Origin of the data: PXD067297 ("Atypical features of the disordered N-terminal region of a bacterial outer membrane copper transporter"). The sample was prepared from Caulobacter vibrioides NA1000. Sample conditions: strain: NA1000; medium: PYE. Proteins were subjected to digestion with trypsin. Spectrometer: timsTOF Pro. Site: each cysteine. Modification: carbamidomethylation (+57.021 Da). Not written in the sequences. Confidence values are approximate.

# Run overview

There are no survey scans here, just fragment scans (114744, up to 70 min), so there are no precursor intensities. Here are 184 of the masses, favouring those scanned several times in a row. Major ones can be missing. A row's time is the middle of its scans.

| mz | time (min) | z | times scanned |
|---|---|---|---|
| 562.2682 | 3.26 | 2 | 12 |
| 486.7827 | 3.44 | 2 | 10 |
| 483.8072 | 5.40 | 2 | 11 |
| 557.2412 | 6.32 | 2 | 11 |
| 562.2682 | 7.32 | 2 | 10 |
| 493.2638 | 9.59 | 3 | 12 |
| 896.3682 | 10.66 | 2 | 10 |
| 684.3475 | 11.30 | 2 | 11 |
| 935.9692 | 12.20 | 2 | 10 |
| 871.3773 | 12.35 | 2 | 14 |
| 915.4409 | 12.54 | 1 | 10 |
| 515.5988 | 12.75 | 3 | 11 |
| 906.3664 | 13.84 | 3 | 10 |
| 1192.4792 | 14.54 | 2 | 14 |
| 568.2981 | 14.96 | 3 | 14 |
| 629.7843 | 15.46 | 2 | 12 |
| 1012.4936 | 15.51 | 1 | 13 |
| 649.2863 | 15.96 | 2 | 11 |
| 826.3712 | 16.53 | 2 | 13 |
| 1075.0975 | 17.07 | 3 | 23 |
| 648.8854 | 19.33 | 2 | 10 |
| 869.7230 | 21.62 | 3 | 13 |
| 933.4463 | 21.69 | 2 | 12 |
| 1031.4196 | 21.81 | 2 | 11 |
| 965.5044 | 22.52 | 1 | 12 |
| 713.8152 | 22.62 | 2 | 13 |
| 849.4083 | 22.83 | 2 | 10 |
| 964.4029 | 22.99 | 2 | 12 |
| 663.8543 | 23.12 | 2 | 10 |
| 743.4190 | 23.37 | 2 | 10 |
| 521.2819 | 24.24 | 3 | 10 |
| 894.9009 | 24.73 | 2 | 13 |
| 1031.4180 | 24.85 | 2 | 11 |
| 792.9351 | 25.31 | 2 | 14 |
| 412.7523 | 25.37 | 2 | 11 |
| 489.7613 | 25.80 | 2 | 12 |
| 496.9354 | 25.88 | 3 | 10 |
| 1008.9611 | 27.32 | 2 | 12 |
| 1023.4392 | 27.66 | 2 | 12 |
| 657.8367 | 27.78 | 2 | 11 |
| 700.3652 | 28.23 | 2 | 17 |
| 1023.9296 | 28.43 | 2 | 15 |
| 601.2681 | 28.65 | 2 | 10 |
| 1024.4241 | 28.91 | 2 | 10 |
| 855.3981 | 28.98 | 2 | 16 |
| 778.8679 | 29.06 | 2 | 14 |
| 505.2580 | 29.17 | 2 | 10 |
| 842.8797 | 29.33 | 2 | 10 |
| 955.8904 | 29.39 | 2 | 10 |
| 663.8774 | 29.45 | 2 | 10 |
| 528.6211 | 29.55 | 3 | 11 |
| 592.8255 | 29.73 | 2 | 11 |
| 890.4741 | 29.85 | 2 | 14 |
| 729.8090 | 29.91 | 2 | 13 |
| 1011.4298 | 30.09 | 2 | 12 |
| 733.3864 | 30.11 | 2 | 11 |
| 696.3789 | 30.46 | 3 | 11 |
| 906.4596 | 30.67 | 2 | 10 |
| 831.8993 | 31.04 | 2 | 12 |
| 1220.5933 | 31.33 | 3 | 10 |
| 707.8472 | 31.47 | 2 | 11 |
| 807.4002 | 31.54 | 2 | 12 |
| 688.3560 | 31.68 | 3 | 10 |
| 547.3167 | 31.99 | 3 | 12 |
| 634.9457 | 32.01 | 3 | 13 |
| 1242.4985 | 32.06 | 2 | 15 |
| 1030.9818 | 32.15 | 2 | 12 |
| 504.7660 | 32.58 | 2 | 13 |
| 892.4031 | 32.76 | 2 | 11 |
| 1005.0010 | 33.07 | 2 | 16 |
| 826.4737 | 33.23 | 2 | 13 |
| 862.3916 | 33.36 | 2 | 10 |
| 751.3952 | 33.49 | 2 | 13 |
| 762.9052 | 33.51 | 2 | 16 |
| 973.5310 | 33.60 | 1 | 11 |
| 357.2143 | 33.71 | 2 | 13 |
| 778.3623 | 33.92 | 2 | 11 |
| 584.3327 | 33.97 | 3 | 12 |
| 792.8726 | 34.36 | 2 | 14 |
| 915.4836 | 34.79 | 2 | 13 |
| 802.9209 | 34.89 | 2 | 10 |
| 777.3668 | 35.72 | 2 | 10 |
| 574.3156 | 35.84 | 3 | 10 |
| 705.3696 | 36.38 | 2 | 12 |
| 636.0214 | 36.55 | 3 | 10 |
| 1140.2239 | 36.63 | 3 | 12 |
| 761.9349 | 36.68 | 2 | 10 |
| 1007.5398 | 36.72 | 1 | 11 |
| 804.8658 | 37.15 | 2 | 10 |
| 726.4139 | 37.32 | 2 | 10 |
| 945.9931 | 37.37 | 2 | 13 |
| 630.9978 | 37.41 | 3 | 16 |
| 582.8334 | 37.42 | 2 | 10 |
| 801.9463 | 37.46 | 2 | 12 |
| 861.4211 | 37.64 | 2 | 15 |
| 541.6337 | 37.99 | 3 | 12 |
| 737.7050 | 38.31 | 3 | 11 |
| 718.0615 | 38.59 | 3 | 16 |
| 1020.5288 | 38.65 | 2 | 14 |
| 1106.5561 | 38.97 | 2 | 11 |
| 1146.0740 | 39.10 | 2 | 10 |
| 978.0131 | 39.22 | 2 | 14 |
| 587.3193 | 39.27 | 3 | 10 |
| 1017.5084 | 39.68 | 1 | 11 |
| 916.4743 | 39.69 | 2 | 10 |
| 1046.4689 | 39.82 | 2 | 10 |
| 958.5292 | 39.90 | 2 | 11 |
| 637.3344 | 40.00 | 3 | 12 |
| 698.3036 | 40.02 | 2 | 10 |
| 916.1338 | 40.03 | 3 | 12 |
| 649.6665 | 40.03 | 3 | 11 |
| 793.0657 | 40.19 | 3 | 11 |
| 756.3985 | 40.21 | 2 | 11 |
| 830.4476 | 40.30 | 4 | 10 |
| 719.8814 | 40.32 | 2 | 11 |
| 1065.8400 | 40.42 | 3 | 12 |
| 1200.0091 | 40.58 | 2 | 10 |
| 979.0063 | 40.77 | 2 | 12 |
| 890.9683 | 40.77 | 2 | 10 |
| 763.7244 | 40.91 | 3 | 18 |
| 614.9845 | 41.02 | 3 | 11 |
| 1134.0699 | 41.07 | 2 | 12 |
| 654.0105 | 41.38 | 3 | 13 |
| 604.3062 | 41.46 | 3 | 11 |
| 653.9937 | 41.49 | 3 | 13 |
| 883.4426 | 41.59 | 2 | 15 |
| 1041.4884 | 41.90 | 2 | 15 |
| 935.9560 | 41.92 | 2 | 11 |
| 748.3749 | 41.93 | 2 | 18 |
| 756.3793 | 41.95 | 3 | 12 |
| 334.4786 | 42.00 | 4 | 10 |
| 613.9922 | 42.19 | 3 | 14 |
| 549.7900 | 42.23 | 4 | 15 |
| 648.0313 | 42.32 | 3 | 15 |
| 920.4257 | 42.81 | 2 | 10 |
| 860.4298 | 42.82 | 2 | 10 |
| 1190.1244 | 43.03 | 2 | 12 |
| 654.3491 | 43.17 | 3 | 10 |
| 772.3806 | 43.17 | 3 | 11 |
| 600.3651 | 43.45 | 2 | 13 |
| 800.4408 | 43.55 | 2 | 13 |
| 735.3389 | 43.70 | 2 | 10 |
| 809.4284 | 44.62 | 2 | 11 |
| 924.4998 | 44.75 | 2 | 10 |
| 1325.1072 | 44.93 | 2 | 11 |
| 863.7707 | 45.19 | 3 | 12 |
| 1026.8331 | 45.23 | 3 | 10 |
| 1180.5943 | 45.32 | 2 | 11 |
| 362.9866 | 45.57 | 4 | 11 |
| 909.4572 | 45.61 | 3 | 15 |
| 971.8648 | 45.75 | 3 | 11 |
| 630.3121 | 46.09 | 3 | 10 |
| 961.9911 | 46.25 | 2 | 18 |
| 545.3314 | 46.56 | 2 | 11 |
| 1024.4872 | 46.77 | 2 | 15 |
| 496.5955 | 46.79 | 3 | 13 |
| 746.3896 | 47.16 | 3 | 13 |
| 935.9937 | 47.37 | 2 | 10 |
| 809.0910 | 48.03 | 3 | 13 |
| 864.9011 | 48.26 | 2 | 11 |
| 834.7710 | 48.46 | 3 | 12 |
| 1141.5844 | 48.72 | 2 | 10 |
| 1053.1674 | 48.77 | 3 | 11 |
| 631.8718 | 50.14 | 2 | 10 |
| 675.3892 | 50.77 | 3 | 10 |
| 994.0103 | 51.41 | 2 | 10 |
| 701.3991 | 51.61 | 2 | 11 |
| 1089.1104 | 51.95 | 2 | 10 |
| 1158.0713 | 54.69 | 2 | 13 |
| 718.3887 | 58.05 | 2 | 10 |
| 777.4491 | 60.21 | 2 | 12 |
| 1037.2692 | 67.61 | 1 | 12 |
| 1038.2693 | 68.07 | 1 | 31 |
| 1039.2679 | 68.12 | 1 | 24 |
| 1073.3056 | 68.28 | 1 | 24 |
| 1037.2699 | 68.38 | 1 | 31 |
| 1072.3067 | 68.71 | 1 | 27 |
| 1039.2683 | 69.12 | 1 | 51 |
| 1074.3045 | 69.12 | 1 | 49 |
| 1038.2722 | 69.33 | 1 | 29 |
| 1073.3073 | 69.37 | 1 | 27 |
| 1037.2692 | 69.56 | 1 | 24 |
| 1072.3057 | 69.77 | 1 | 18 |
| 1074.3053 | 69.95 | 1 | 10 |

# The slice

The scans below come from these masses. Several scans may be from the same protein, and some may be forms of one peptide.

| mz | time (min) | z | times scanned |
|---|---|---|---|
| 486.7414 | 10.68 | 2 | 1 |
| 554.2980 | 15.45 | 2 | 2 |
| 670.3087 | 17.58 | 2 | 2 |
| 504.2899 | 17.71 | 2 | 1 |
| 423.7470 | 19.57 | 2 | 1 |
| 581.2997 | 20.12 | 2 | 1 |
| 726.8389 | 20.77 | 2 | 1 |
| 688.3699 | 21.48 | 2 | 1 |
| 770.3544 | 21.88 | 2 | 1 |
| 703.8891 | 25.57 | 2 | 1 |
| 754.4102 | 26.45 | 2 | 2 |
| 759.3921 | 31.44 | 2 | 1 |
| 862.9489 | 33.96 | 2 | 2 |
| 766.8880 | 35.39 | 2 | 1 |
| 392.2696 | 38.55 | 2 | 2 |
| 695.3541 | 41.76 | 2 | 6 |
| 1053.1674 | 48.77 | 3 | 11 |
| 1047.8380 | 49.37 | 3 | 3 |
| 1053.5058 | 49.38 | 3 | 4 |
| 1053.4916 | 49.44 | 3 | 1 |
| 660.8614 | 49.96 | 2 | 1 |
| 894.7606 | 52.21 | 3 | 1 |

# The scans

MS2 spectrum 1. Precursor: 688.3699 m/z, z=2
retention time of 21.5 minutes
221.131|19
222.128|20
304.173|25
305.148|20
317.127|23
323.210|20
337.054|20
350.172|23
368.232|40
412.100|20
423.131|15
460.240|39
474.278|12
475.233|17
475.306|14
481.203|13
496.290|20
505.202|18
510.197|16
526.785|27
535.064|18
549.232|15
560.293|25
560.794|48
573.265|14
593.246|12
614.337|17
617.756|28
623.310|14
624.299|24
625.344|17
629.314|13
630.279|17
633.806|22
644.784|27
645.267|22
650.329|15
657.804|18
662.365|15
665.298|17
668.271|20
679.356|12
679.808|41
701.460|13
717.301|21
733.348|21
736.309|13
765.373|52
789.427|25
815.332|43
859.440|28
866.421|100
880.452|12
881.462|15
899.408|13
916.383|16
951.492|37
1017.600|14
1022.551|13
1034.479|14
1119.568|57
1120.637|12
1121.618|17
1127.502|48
Candidates:
1. GAKPAAFSGDVVTR - about even
Source protein: histidine kinase (CCNA_03436, A0A0H3CBK8), if the peptide is right
Fragment matches: y8 = 880.452; y9 = 951.492; y11 = 1119.568; y11++ = 560.293; b6 = 496.290; b7-H2O = 625.344; prec-H2O++ = 679.356

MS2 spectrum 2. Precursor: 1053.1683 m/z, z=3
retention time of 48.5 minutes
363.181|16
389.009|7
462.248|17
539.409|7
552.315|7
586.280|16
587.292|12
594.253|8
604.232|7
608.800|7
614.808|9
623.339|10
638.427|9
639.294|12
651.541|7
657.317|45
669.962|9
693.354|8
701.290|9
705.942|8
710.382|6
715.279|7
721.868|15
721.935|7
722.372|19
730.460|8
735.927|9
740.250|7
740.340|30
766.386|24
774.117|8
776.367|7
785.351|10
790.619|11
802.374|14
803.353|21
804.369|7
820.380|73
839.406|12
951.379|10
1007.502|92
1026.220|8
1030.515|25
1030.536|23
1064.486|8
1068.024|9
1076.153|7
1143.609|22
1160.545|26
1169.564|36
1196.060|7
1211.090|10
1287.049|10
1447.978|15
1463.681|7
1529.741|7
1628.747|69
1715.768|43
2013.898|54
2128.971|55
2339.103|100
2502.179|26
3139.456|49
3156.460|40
Candidates:
1. NLTQEAYPILGGNASP(ox)SNSGYPAVYDVMGR - highly likely
Source protein: TonB-dependent receptor (CCNA_02910, A0A0H3CBS1)
Fragment matches: y3 = 363.181; y4 = 462.248; y6 = 740.340; y7 = 839.406; y9 = 1007.502; y15 = 1628.747; y16 = 1715.768; y21++ = 1064.486; y23++ = 1169.564; b5 = 586.280; b6 = 657.317; b7 = 820.380; b9 = 1030.515; b10 = 1143.609; b15 = 1529.741; y23-H2O++ = 1160.545; b7-H2O = 802.374; b7-NH3 = 803.353; internal PILGGN = 552.315

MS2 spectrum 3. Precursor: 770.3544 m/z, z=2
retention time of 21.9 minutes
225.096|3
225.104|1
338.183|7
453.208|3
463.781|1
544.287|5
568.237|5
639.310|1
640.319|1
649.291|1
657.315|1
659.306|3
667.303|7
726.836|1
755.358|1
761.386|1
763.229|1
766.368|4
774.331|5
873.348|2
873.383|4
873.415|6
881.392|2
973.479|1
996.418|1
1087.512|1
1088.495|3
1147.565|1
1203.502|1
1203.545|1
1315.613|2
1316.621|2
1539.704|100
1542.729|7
Candidates:
1. SHLDDVVDDNPASR - almost certain
Source protein: TonB-dependent receptor (CCNA_02910, A0A0H3CBS1)
Fragment matches: y5 = 544.287; y6 = 659.306; y7 = 774.331; y8 = 873.415; y10 = 1087.512; y12 = 1315.613; y13++ = 726.836; b2 = 225.096; b3 = 338.183; b4 = 453.208; b5 = 568.237; b6 = 667.303; b7 = 766.368; b8 = 881.392; b9 = 996.418; b6-H2O = 649.291; a6 = 639.310; prec = 1539.704; y12 M+1 = 1316.621

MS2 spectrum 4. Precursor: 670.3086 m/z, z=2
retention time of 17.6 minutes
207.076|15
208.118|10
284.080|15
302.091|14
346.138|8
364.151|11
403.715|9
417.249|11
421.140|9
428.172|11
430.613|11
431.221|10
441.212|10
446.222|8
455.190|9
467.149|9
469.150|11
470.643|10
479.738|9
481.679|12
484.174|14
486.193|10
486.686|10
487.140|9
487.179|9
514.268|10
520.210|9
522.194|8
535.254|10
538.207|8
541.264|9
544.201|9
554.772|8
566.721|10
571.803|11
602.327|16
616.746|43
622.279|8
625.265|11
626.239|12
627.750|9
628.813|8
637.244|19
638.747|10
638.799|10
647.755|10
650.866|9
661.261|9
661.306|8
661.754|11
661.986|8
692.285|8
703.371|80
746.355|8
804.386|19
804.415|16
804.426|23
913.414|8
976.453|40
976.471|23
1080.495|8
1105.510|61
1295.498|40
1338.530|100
Candidates:
1. YAEGDTTANELR - almost certain
Source protein: Methyltransferase (CCNA_01748, A0A0H3C8W5)
Fragment matches: y3 = 417.249; y5 = 602.327; y6 = 703.371; y7 = 804.426; y9 = 976.471; y10 = 1105.510; b3 = 364.151; b6 = 637.244; y4-NH3 = 514.268; y9-H2O++ = 479.738; b3-H2O = 346.138; prec-H2O++ = 661.306

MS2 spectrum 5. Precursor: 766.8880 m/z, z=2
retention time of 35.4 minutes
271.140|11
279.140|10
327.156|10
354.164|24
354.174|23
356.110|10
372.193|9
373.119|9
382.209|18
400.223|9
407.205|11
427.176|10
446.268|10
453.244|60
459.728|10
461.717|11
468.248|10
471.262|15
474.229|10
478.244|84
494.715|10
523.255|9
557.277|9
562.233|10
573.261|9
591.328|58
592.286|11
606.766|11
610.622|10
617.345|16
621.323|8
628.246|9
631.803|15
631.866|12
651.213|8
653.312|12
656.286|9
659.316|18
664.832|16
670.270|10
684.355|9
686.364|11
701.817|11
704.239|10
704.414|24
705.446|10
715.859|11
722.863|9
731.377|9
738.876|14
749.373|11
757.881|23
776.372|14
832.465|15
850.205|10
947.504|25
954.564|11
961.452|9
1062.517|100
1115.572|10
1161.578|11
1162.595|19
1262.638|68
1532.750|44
Candidates:
1. AAQTVDDQLIATMR - almost certain
Source protein: histidine kinase (kdpD, A0A0H3C8H5)
Fragment matches: y3 = 407.205; y4 = 478.244; y5 = 591.328; y6 = 704.414; y7 = 832.465; y8 = 947.504; y9 = 1062.517; y10 = 1161.578; y11 = 1262.638; y13++ = 731.377; b3 = 271.140; b4 = 372.193; b5 = 471.262; y9-NH3++ = 523.255; y13-NH3++ = 722.863; b4-H2O = 354.174; b5-H2O = 453.244; prec-H2O++ = 757.881

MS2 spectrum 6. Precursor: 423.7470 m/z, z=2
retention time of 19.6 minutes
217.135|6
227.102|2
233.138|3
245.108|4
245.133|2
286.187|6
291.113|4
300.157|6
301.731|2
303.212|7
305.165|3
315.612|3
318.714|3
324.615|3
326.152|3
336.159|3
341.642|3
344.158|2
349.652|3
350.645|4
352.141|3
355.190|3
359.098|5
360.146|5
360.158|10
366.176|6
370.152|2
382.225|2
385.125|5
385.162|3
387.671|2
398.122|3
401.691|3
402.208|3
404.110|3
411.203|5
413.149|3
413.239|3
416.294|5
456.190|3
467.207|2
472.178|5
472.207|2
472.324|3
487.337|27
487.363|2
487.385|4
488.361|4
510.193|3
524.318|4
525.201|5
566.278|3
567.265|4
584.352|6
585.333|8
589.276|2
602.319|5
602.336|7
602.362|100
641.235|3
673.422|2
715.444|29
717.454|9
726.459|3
Candidates:
1. MLDALKR - almost certain
Source protein: Two-component response regulator FixJ (fixJ, A0A0H3C6K9)
Fragment matches: y2 = 303.212; y3 = 416.294; y4 = 487.337; y5 = 602.362; y6 = 715.444; b2 = 245.133; b3 = 360.158; y2-NH3 = 286.187; y5-H2O = 584.352; y5-NH3 = 585.333; a2 = 217.135; internal LDA = 300.157; internal LDAL = 413.239

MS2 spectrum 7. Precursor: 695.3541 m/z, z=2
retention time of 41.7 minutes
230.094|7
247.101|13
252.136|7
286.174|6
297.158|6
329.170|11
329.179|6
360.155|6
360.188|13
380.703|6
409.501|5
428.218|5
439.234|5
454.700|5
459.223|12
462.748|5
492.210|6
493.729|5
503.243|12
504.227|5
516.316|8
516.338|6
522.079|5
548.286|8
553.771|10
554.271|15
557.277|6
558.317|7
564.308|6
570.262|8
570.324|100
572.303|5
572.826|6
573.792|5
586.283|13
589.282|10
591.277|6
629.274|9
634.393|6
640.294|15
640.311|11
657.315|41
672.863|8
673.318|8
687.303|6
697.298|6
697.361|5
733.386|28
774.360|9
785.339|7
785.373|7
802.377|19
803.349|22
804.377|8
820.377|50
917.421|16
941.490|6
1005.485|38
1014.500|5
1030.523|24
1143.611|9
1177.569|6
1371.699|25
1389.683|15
Relative to scan 2, the neutral mass is about 1767.79 Da lighter. The peaks in common include scan 2's b5, b6, b7, b9 and b10.
Candidates:
1. NLTQEAYPILGGN - almost certain
Source protein: TonB-dependent receptor (CCNA_02910, A0A0H3CBS1)
Fragment matches: y3 = 247.101; y4 = 360.188; y6 = 570.324; y7 = 733.386; b3 = 329.179; b5 = 586.283; b6 = 657.315; b7 = 820.377; b8 = 917.421; b9 = 1030.523; b10 = 1143.611; b4-H2O = 439.234; b6-NH3 = 640.294; b7-H2O = 802.377; b7-NH3 = 803.349; internal QEAY = 492.210

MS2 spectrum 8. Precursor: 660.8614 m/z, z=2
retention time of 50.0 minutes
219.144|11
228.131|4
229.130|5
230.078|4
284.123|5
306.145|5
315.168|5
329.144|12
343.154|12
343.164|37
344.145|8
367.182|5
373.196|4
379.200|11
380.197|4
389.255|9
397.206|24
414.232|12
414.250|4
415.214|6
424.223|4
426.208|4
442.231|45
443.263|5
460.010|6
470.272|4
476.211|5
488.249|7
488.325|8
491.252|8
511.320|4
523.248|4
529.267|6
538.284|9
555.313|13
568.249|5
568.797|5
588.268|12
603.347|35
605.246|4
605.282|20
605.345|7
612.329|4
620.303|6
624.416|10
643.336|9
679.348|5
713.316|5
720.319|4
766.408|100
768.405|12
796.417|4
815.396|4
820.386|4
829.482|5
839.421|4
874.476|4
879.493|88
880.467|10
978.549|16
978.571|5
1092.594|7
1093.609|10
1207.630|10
Candidates:
1. IDNVLYDVLTR - almost certain
Source protein: histidine kinase (CCNA_03436, A0A0H3CBK8)
Fragment matches: y3 = 389.255; y4 = 488.325; y5 = 603.347; y6 = 766.408; y7 = 879.493; y8 = 978.571; y9 = 1092.594; y10 = 1207.630; b3 = 343.164; b4 = 442.231; b5 = 555.313; b4-H2O = 424.223; b5-NH3 = 538.284; b7-H2O = 815.396; a3 = 315.168; internal DN = 230.078; internal DNV = 329.144; internal VLYD = 491.252

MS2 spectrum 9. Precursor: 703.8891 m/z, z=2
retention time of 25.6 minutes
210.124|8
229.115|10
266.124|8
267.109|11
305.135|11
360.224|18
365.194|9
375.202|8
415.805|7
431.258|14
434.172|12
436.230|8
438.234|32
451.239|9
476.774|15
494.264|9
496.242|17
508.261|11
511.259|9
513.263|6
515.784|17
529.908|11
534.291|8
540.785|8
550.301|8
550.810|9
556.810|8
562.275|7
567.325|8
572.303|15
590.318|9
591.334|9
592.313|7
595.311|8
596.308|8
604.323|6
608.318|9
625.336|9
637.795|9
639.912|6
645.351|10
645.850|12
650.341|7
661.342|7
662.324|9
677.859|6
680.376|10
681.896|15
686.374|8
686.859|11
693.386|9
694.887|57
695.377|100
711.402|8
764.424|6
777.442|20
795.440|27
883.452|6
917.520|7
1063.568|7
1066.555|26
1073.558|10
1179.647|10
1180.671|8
Candidates:
1. QVLDGVVAGHANKV - almost certain
Source protein: Two-component response regulator FixJ (fixJ, A0A0H3C6K9)
Fragment matches: y3 = 360.224; y4 = 431.258; y6 = 625.336; y8 = 795.440; y11 = 1066.555; y12 = 1179.647; y12++ = 590.318; b5 = 513.263; b7 = 711.402; b13++ = 645.351; y6-NH3 = 608.318; b2-H2O = 210.124; b4-H2O = 438.234; b5-NH3 = 496.242; b6-NH3 = 595.311; b7-H2O = 693.386; b8-H2O = 764.424; b12-H2O++ = 572.303; prec-H2O++ = 694.887; prec-NH3++ = 695.377; internal LD = 229.115; internal AGH = 266.124; internal HANK = 451.239; b13++ M+1 = 645.850

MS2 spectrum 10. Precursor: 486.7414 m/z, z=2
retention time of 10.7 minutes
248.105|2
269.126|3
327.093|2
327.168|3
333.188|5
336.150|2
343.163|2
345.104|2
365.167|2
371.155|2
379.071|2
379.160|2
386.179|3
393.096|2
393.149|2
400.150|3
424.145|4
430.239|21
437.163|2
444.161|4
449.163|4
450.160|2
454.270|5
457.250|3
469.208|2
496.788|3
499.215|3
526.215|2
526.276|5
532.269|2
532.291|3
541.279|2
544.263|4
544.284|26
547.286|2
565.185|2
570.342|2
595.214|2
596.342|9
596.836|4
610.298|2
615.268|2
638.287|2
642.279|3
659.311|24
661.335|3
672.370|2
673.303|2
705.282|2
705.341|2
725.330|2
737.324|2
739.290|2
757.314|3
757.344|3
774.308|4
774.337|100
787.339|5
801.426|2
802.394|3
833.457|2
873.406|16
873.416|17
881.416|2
Relative to scan 3, this peptide measures about 567.23 Da lighter. Shared peaks include that scan's y5, y6, y7 and y8.
Candidates:
1. VVDDNPASR - almost certain
Source protein: TonB-dependent receptor (CCNA_02910, A0A0H3CBS1)
Fragment matches: y3 = 333.188; y4 = 430.239; y5 = 544.284; y6 = 659.311; y7 = 774.337; y8 = 873.406; y5-H2O = 526.276; y6-NH3 = 642.279; y7-NH3 = 757.314; y7-NH3++ = 379.160; b5-NH3 = 526.215; internal DDN = 345.104

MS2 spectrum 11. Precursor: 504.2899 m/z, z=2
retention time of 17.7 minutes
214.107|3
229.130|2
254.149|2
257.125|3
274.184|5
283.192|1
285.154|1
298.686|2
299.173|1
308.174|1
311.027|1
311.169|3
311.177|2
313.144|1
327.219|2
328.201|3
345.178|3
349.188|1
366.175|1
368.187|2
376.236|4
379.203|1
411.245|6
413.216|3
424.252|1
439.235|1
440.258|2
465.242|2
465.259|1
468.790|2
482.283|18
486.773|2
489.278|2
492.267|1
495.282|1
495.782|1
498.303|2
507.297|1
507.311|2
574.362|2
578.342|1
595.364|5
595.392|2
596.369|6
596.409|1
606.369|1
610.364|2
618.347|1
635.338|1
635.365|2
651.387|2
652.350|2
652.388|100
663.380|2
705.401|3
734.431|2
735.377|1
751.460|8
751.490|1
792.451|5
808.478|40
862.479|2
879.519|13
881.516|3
Candidates:
1. GAAGVGLAHVR - almost certain
Source protein: histidine kinase (CCNA_03436, A0A0H3CBK8)
Fragment matches: y2 = 274.184; y3 = 411.245; y4 = 482.283; y5 = 595.364; y6 = 652.388; y7 = 751.460; y7++ = 376.236; y8 = 808.478; y9 = 879.519; y9++ = 440.258; b4 = 257.125; b6 = 413.216; y4-NH3 = 465.259; y5-NH3 = 578.342; y6-NH3 = 635.365; y7-NH3 = 734.431; y9-NH3 = 862.479; a4 = 229.130; prec-H2O++ = 495.282; prec-NH3++ = 495.782; internal AGVG = 285.154; internal AAGV = 299.173; internal AHV = 308.174

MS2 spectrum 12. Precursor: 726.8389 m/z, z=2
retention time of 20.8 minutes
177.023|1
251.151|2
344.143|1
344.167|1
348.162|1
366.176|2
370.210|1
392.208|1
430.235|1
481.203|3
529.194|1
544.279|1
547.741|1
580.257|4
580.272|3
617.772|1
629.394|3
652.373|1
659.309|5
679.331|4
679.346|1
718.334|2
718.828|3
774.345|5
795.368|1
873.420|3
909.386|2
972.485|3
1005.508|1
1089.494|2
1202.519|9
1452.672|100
Compared with scan 3, this peptide measures about 87.03 Da lighter. Recurring here: that scan's y5, y6, y7 and y8. Moved by the same mass: that scan's b3 to 251.151 (b2 here), b4 to 366.176 (b3 here), b5 to 481.203 (b4 here), b6 to 580.272 (b5 here), b7 to 679.346 (b6 here).
Candidates:
1. HLDDVVDDNPASR - almost certain
Source protein: TonB-dependent receptor (CCNA_02910, A0A0H3CBS1)
Fragment matches: y4 = 430.235; y5 = 544.279; y6 = 659.309; y7 = 774.345; y8 = 873.420; y9 = 972.485; y11 = 1202.519; b2 = 251.151; b3 = 366.176; b4 = 481.203; b5 = 580.272; b6 = 679.346; b8 = 909.386; b3-H2O = 348.162; prec-NH3++ = 718.334; prec = 1452.672; internal LDD = 344.143

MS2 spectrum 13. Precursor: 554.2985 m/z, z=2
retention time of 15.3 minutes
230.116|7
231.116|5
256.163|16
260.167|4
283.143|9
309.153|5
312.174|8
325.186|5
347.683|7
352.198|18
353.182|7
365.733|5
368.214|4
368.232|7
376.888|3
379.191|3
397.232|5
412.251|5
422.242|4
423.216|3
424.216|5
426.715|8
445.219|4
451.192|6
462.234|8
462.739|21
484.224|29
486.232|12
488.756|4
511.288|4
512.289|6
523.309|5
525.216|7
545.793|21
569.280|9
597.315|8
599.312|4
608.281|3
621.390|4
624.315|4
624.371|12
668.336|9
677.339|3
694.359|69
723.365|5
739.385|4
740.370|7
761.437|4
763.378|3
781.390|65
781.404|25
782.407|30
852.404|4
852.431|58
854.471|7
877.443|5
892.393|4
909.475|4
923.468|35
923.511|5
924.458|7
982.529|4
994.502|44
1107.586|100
Candidates:
1. IAAASPIHDGR - almost certain
Source protein: histidine kinase (kdpD, A0A0H3C8H5)
Fragment matches: y4 = 484.224; y5 = 597.315; y6 = 694.359; y6++ = 347.683; y7 = 781.390; y8 = 852.431; y8++ = 426.715; y9 = 923.468; y9++ = 462.234; y10 = 994.502; b3 = 256.163; b6 = 511.288; b7 = 624.371; b8 = 761.437; y6-NH3 = 677.339; y7-H2O = 763.378; y10-H2O++ = 488.756; prec-NH3++ = 545.793; prec = 1107.586

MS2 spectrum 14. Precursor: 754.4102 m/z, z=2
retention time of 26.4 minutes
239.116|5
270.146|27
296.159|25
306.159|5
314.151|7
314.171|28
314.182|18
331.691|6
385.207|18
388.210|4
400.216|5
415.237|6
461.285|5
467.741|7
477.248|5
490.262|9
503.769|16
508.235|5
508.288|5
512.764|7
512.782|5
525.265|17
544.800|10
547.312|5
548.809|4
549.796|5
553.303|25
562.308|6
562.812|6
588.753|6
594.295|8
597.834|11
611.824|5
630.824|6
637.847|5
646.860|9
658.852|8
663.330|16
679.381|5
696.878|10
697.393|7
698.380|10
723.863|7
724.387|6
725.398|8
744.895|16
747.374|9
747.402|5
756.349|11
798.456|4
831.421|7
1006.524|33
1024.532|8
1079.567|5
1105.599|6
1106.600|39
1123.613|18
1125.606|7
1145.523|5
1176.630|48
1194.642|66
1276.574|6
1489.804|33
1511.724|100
Candidates:
1. QAKPGEIQATVAPTP - highly likely
Source protein: Integral membrane protein (CC_3670, Q9A296)
Fragment matches: y3 = 314.171; y4 = 385.207; b7 = 724.387; b10 = 1024.532; b10++ = 512.782; b11 = 1123.613; b11++ = 562.308; b12 = 1194.642; b12++ = 597.834; b14++ = 696.878; y3-H2O = 296.159; b6-NH3 = 594.295; b10-H2O = 1006.524; b10-H2O++ = 503.769; b11-H2O = 1105.599; b11-NH3 = 1106.600; b11-H2O++ = 553.303; b12-H2O = 1176.630; b13-NH3++ = 637.847; internal APT = 270.146; internal QATV = 400.216; internal PGEIQ = 525.265; b11++ M+1 = 562.812

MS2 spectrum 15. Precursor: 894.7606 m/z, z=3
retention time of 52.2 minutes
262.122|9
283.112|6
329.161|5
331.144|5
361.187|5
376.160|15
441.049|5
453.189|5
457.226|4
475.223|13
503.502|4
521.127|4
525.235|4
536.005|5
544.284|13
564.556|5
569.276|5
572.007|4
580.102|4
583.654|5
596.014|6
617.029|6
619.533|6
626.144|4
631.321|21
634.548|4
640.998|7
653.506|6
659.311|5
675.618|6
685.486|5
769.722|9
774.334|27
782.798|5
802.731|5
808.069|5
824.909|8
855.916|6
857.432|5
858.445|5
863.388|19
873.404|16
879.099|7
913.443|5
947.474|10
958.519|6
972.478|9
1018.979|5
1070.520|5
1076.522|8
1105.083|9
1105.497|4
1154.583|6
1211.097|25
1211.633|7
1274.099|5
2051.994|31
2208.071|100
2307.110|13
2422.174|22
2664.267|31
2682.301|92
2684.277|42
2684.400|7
Compared with scan 3, the neutral mass is about 1142.57 Da heavier. The peaks in common include that scan's y5, y6, y7 and y8.
Candidates:
1. FNNVGVNLVWSHLDDVVDDNPASR - highly likely
Source protein: TonB-dependent receptor (CCNA_02910, A0A0H3CBS1)
Fragment matches: y5 = 544.284; y6 = 659.311; y7 = 774.334; y8 = 873.404; y9 = 972.478; y15++ = 863.388; y18 = 2051.994; y20 = 2208.071; y21 = 2307.110; y21+++ = 769.722; b2 = 262.122; b3 = 376.160; b4 = 475.223; b6 = 631.321; b8 = 858.445; b15++ = 855.916; b22++ = 1211.097; b4-H2O = 457.226; prec = 2682.301

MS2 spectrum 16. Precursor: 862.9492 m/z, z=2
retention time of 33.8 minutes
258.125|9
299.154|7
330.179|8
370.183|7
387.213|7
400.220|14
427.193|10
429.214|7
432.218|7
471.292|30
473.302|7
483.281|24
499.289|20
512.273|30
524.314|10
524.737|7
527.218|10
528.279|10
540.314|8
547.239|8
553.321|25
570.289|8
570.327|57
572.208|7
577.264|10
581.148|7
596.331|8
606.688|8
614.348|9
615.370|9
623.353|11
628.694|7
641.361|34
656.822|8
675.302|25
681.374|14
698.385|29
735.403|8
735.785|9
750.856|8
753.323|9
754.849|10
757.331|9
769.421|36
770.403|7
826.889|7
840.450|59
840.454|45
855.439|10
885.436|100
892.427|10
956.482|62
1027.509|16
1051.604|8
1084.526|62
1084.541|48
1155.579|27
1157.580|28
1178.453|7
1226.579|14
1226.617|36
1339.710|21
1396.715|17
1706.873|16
Candidates:
1. TGVAGLAAGAAPLGADQER - almost certain
Source protein: histidine kinase (kdpD, A0A0H3C8H5)
Fragment matches: y3 = 432.218; y4 = 547.239; y6 = 675.302; y8 = 885.436; y9 = 956.482; y10 = 1027.509; y11 = 1084.541; y12 = 1155.579; y13 = 1226.617; y14 = 1339.710; y15 = 1396.715; b6 = 499.289; b7 = 570.327; b8 = 641.361; b9 = 698.385; b10 = 769.421; b11 = 840.454; b8-H2O = 623.353; a6 = 471.292

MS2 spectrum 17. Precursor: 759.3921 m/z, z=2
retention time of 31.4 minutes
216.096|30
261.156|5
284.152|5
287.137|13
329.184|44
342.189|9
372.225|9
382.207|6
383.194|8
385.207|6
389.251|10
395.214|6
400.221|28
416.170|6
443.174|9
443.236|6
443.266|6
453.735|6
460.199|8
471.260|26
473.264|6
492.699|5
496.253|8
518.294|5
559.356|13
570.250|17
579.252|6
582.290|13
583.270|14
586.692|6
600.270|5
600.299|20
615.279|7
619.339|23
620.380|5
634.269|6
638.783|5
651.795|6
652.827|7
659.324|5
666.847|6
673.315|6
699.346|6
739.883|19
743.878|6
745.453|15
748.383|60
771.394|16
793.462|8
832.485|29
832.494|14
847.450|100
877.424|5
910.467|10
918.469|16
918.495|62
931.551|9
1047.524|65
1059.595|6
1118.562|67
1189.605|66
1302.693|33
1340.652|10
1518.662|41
Candidates:
1. SQLAAEAVETETLR - almost certain
Source protein: histidine kinase (kdpD, A0A0H3C8H5)
Fragment matches: y3 = 389.251; y4 = 518.294; y5 = 619.339; y6 = 748.383; y7 = 847.450; y8 = 918.495; y9 = 1047.524; y10 = 1118.562; y11 = 1189.605; y12 = 1302.693; b2 = 216.096; b3 = 329.184; b4 = 400.221; b5 = 471.260; b6 = 600.299; y3-NH3 = 372.225; b4-H2O = 382.207; b4-NH3 = 383.194; b6-H2O = 582.290; b6-NH3 = 583.270; internal LAAE = 385.207

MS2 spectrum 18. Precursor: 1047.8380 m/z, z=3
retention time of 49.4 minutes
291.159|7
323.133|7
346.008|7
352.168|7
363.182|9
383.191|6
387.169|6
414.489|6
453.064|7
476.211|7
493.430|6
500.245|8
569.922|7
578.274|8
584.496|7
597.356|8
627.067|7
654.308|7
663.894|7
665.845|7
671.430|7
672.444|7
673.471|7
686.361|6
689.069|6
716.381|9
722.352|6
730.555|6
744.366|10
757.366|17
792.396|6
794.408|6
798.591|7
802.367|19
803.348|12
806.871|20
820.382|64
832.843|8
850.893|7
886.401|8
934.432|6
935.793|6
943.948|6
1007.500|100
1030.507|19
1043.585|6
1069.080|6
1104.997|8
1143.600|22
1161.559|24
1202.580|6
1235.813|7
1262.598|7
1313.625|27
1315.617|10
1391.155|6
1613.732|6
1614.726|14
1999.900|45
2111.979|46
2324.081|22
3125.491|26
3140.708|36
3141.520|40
Relative to scan 2, this peptide measures about 15.99 Da lighter. Shared peaks include scan 2's b7, b9, b10, y3 and y9. Moved by the same mass, divided by the ion's charge: scan 2's y23++ to 1161.559.
Candidates:
1. NLTQEAYPILGGNASPSNSGYPAVYDVMGR - about even
Source protein: TonB-dependent receptor (CCNA_02910, A0A0H3CBS1), if the peptide is right
Fragment matches: y3 = 363.182; y9 = 1007.500; y15++ = 806.871; y21 = 2111.979; y23++ = 1161.559; b7 = 820.382; b9 = 1030.507; b10 = 1143.600; b7-H2O = 802.367; b7-NH3 = 803.348

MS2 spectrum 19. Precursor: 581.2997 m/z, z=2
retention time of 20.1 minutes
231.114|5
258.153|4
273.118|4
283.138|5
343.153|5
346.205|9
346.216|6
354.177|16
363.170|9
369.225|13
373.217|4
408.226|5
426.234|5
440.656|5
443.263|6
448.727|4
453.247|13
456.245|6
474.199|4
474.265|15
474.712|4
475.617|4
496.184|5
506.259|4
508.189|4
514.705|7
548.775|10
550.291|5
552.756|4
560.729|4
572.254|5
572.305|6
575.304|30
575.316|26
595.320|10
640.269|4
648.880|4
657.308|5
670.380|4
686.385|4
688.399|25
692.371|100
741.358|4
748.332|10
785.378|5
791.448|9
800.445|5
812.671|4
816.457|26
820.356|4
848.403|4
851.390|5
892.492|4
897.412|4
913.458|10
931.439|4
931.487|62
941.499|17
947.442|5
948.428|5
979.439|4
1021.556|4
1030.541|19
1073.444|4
Candidates:
1. MVDQLTQAGAK - almost certain
Source protein: histidine kinase (CCNA_03436, A0A0H3CBK8)
Fragment matches: y4 = 346.205; y5 = 474.265; y6 = 575.316; y7 = 688.399; y8 = 816.457; y9 = 931.487; y10 = 1030.541; b2 = 231.114; b4 = 474.199; y7-H2O = 670.380; y9-H2O = 913.458; prec-H2O++ = 572.305; internal VDQL = 456.245

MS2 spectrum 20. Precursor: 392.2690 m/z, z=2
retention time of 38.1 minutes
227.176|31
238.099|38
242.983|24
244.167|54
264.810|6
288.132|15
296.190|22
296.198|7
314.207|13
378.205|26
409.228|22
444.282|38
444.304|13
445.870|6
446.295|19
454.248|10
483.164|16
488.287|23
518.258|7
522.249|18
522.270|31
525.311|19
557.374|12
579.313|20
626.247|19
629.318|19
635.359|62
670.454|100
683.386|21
Candidates:
1. ILISLPK - more likely than not
Source protein: histidine kinase (kdpD, A0A0H3C8H5), if the peptide is right
Fragment matches: y2 = 244.167; y4 = 444.282; y5 = 557.374; y6 = 670.454; b2 = 227.176; internal LIS-H2O = 296.198; internal LIS = 314.207

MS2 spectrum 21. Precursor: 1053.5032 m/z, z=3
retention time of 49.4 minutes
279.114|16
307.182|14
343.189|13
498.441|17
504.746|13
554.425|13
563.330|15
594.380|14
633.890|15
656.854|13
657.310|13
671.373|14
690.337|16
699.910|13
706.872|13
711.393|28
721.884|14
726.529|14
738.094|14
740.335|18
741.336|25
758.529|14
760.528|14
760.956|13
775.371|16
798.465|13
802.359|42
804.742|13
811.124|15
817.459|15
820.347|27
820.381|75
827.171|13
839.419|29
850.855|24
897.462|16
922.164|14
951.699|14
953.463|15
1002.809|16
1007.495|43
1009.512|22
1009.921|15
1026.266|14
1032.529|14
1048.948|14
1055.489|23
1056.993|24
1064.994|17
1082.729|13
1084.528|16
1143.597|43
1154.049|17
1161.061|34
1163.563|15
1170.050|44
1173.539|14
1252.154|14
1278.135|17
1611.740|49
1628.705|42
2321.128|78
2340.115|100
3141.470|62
Candidates: no confident match

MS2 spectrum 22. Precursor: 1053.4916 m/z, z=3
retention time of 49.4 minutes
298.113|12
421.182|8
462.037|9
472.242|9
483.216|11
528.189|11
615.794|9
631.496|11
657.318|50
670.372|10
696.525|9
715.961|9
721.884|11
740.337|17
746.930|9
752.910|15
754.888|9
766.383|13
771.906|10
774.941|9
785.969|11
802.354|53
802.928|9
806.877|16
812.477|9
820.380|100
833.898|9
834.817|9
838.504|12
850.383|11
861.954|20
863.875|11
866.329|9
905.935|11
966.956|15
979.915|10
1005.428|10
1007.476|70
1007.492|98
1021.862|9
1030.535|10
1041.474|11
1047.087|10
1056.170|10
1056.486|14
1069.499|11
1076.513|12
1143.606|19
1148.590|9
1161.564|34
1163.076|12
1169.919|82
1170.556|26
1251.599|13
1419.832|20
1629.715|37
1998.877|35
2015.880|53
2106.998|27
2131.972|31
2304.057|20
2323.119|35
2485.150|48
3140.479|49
Candidates:
1. NLTQEAYPILGGN(deam)ASP(ox)SNSGYPAVYDVMGR - less likely
Source protein: TonB-dependent receptor (CCNA_02910, A0A0H3CBS1), if the peptide is right
Fragment matches: y6 = 740.337; y9 = 1007.492; y10 = 1170.556; y19++ = 979.915; y20 = 2015.880; y24++ = 1251.599; b6 = 657.318; b7 = 820.380; b9 = 1030.535; b10 = 1143.606; y20-NH3 = 1998.877; y21-NH3++ = 1056.486; y24-NH3 = 2485.150; internal LTQE = 472.242

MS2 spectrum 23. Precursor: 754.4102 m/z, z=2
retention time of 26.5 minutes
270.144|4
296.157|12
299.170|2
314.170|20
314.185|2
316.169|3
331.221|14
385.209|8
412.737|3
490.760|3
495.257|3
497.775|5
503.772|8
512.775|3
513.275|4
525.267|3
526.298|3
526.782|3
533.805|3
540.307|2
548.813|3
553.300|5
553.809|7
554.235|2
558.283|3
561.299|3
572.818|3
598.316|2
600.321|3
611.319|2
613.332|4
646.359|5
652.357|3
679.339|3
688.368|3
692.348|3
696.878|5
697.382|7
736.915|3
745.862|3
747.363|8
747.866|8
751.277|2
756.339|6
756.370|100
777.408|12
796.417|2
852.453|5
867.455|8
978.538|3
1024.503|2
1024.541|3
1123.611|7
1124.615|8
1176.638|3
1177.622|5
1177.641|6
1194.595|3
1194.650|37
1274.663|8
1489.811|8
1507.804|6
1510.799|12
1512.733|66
The same precursor as scan 14 and at about the same time. The peaks in common include scan 14's b10, b10++, b11, b12, b14++, y3 and y4.
Candidates:
1. QAKPGEIQATVAPTP - almost certain
Source protein: Integral membrane protein (CC_3670, Q9A296)
Fragment matches: y3 = 314.170; y4 = 385.209; b6 = 611.319; b8 = 852.453; b10 = 1024.541; b10++ = 512.775; b11 = 1123.611; b12 = 1194.650; b13++ = 646.359; b14++ = 696.878; y3-H2O = 296.157; b10-H2O++ = 503.772; b11-H2O++ = 553.300; b12-H2O = 1176.638; b12-NH3 = 1177.622; b13-NH3 = 1274.663; b14-NH3++ = 688.368; prec = 1507.804; internal APT = 270.144; internal PGEIQ = 525.267; b14++ M+1 = 697.382; b11 M+1 = 1124.615

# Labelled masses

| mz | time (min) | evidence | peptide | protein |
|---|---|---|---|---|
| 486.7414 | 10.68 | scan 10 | VVDDNPASR | TonB-dependent receptor (A0A0H3CBS1) |
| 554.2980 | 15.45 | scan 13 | IAAASPIHDGR | kdpD |
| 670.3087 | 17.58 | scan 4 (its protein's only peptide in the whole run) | YAEGDTTANELR | Methyltransferase (A0A0H3C8W5) (rests on one peptide) |
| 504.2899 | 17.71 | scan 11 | GAAGVGLAHVR | histidine kinase (A0A0H3CBK8) |
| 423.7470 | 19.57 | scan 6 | MLDALKR | fixJ |
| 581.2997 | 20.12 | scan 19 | MVDQLTQAGAK | histidine kinase (A0A0H3CBK8) |
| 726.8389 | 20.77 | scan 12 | HLDDVVDDNPASR | TonB-dependent receptor (A0A0H3CBS1) |
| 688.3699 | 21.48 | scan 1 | GAKPAAFSGDVVTR (uncertain) | histidine kinase (A0A0H3CBK8), if the peptide is right |
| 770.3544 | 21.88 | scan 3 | SHLDDVVDDNPASR | TonB-dependent receptor (A0A0H3CBS1) |
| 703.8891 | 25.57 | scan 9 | QVLDGVVAGHANKV | fixJ |
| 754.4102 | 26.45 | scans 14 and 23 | QAKPGEIQATVAPTP | Integral membrane protein (Q9A296) |
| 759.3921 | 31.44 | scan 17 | SQLAAEAVETETLR | kdpD |
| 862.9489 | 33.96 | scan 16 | TGVAGLAAGAAPLGADQER | kdpD |
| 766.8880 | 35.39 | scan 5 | AAQTVDDQLIATMR | kdpD |
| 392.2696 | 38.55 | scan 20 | ILISLPK (uncertain) | kdpD, if the peptide is right |
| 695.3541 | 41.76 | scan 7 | NLTQEAYPILGGN | TonB-dependent receptor (A0A0H3CBS1) |
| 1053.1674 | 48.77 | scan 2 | NLTQEAYPILGGNASP(ox)SNSGYPAVYDVMGR | TonB-dependent receptor (A0A0H3CBS1) |
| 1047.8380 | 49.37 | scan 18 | NLTQEAYPILGGNASPSNSGYPAVYDVMGR (uncertain) | TonB-dependent receptor (A0A0H3CBS1), if the peptide is right |
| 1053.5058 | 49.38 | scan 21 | no label | - |
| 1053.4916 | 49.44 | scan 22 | NLTQEAYPILGGN(deam)ASP(ox)SNSGYPAVYDVMGR (only a guess) | TonB-dependent receptor (A0A0H3CBS1), if the peptide is right |
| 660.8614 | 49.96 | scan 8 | IDNVLYDVLTR | histidine kinase (A0A0H3CBK8) |
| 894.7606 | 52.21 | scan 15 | FNNVGVNLVWSHLDDVVDDNPASR | TonB-dependent receptor (A0A0H3CBS1) |

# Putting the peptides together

- Scans 2, 3, 7, 10, 12 and 15: 6 peptides of TonB-dependent receptor (CCNA_02910, A0A0H3CBS1). These scans cover residues 885-908 and 940-969 of its 979 residues. Scans 18 and 22 may belong here too.
- Scans 5, 13, 16 and 17: 4 peptides of histidine kinase (kdpD, A0A0H3C8H5). These scans cover residues 227-240, 608-626, 642-655 and 863-873 of its 892 residues. Scan 20 may belong here too.
- Scans 6 and 9: 2 peptides of Two-component response regulator FixJ (fixJ, A0A0H3C6K9). These scans cover residues 112-118 and 148-161 of its 202 residues.
- Scans 8, 11 and 19: 3 peptides of histidine kinase (CCNA_03436, A0A0H3CBK8). These scans cover residues 40-50, 86-96 and 154-164 of its 761 residues. Scan 1 may belong here too.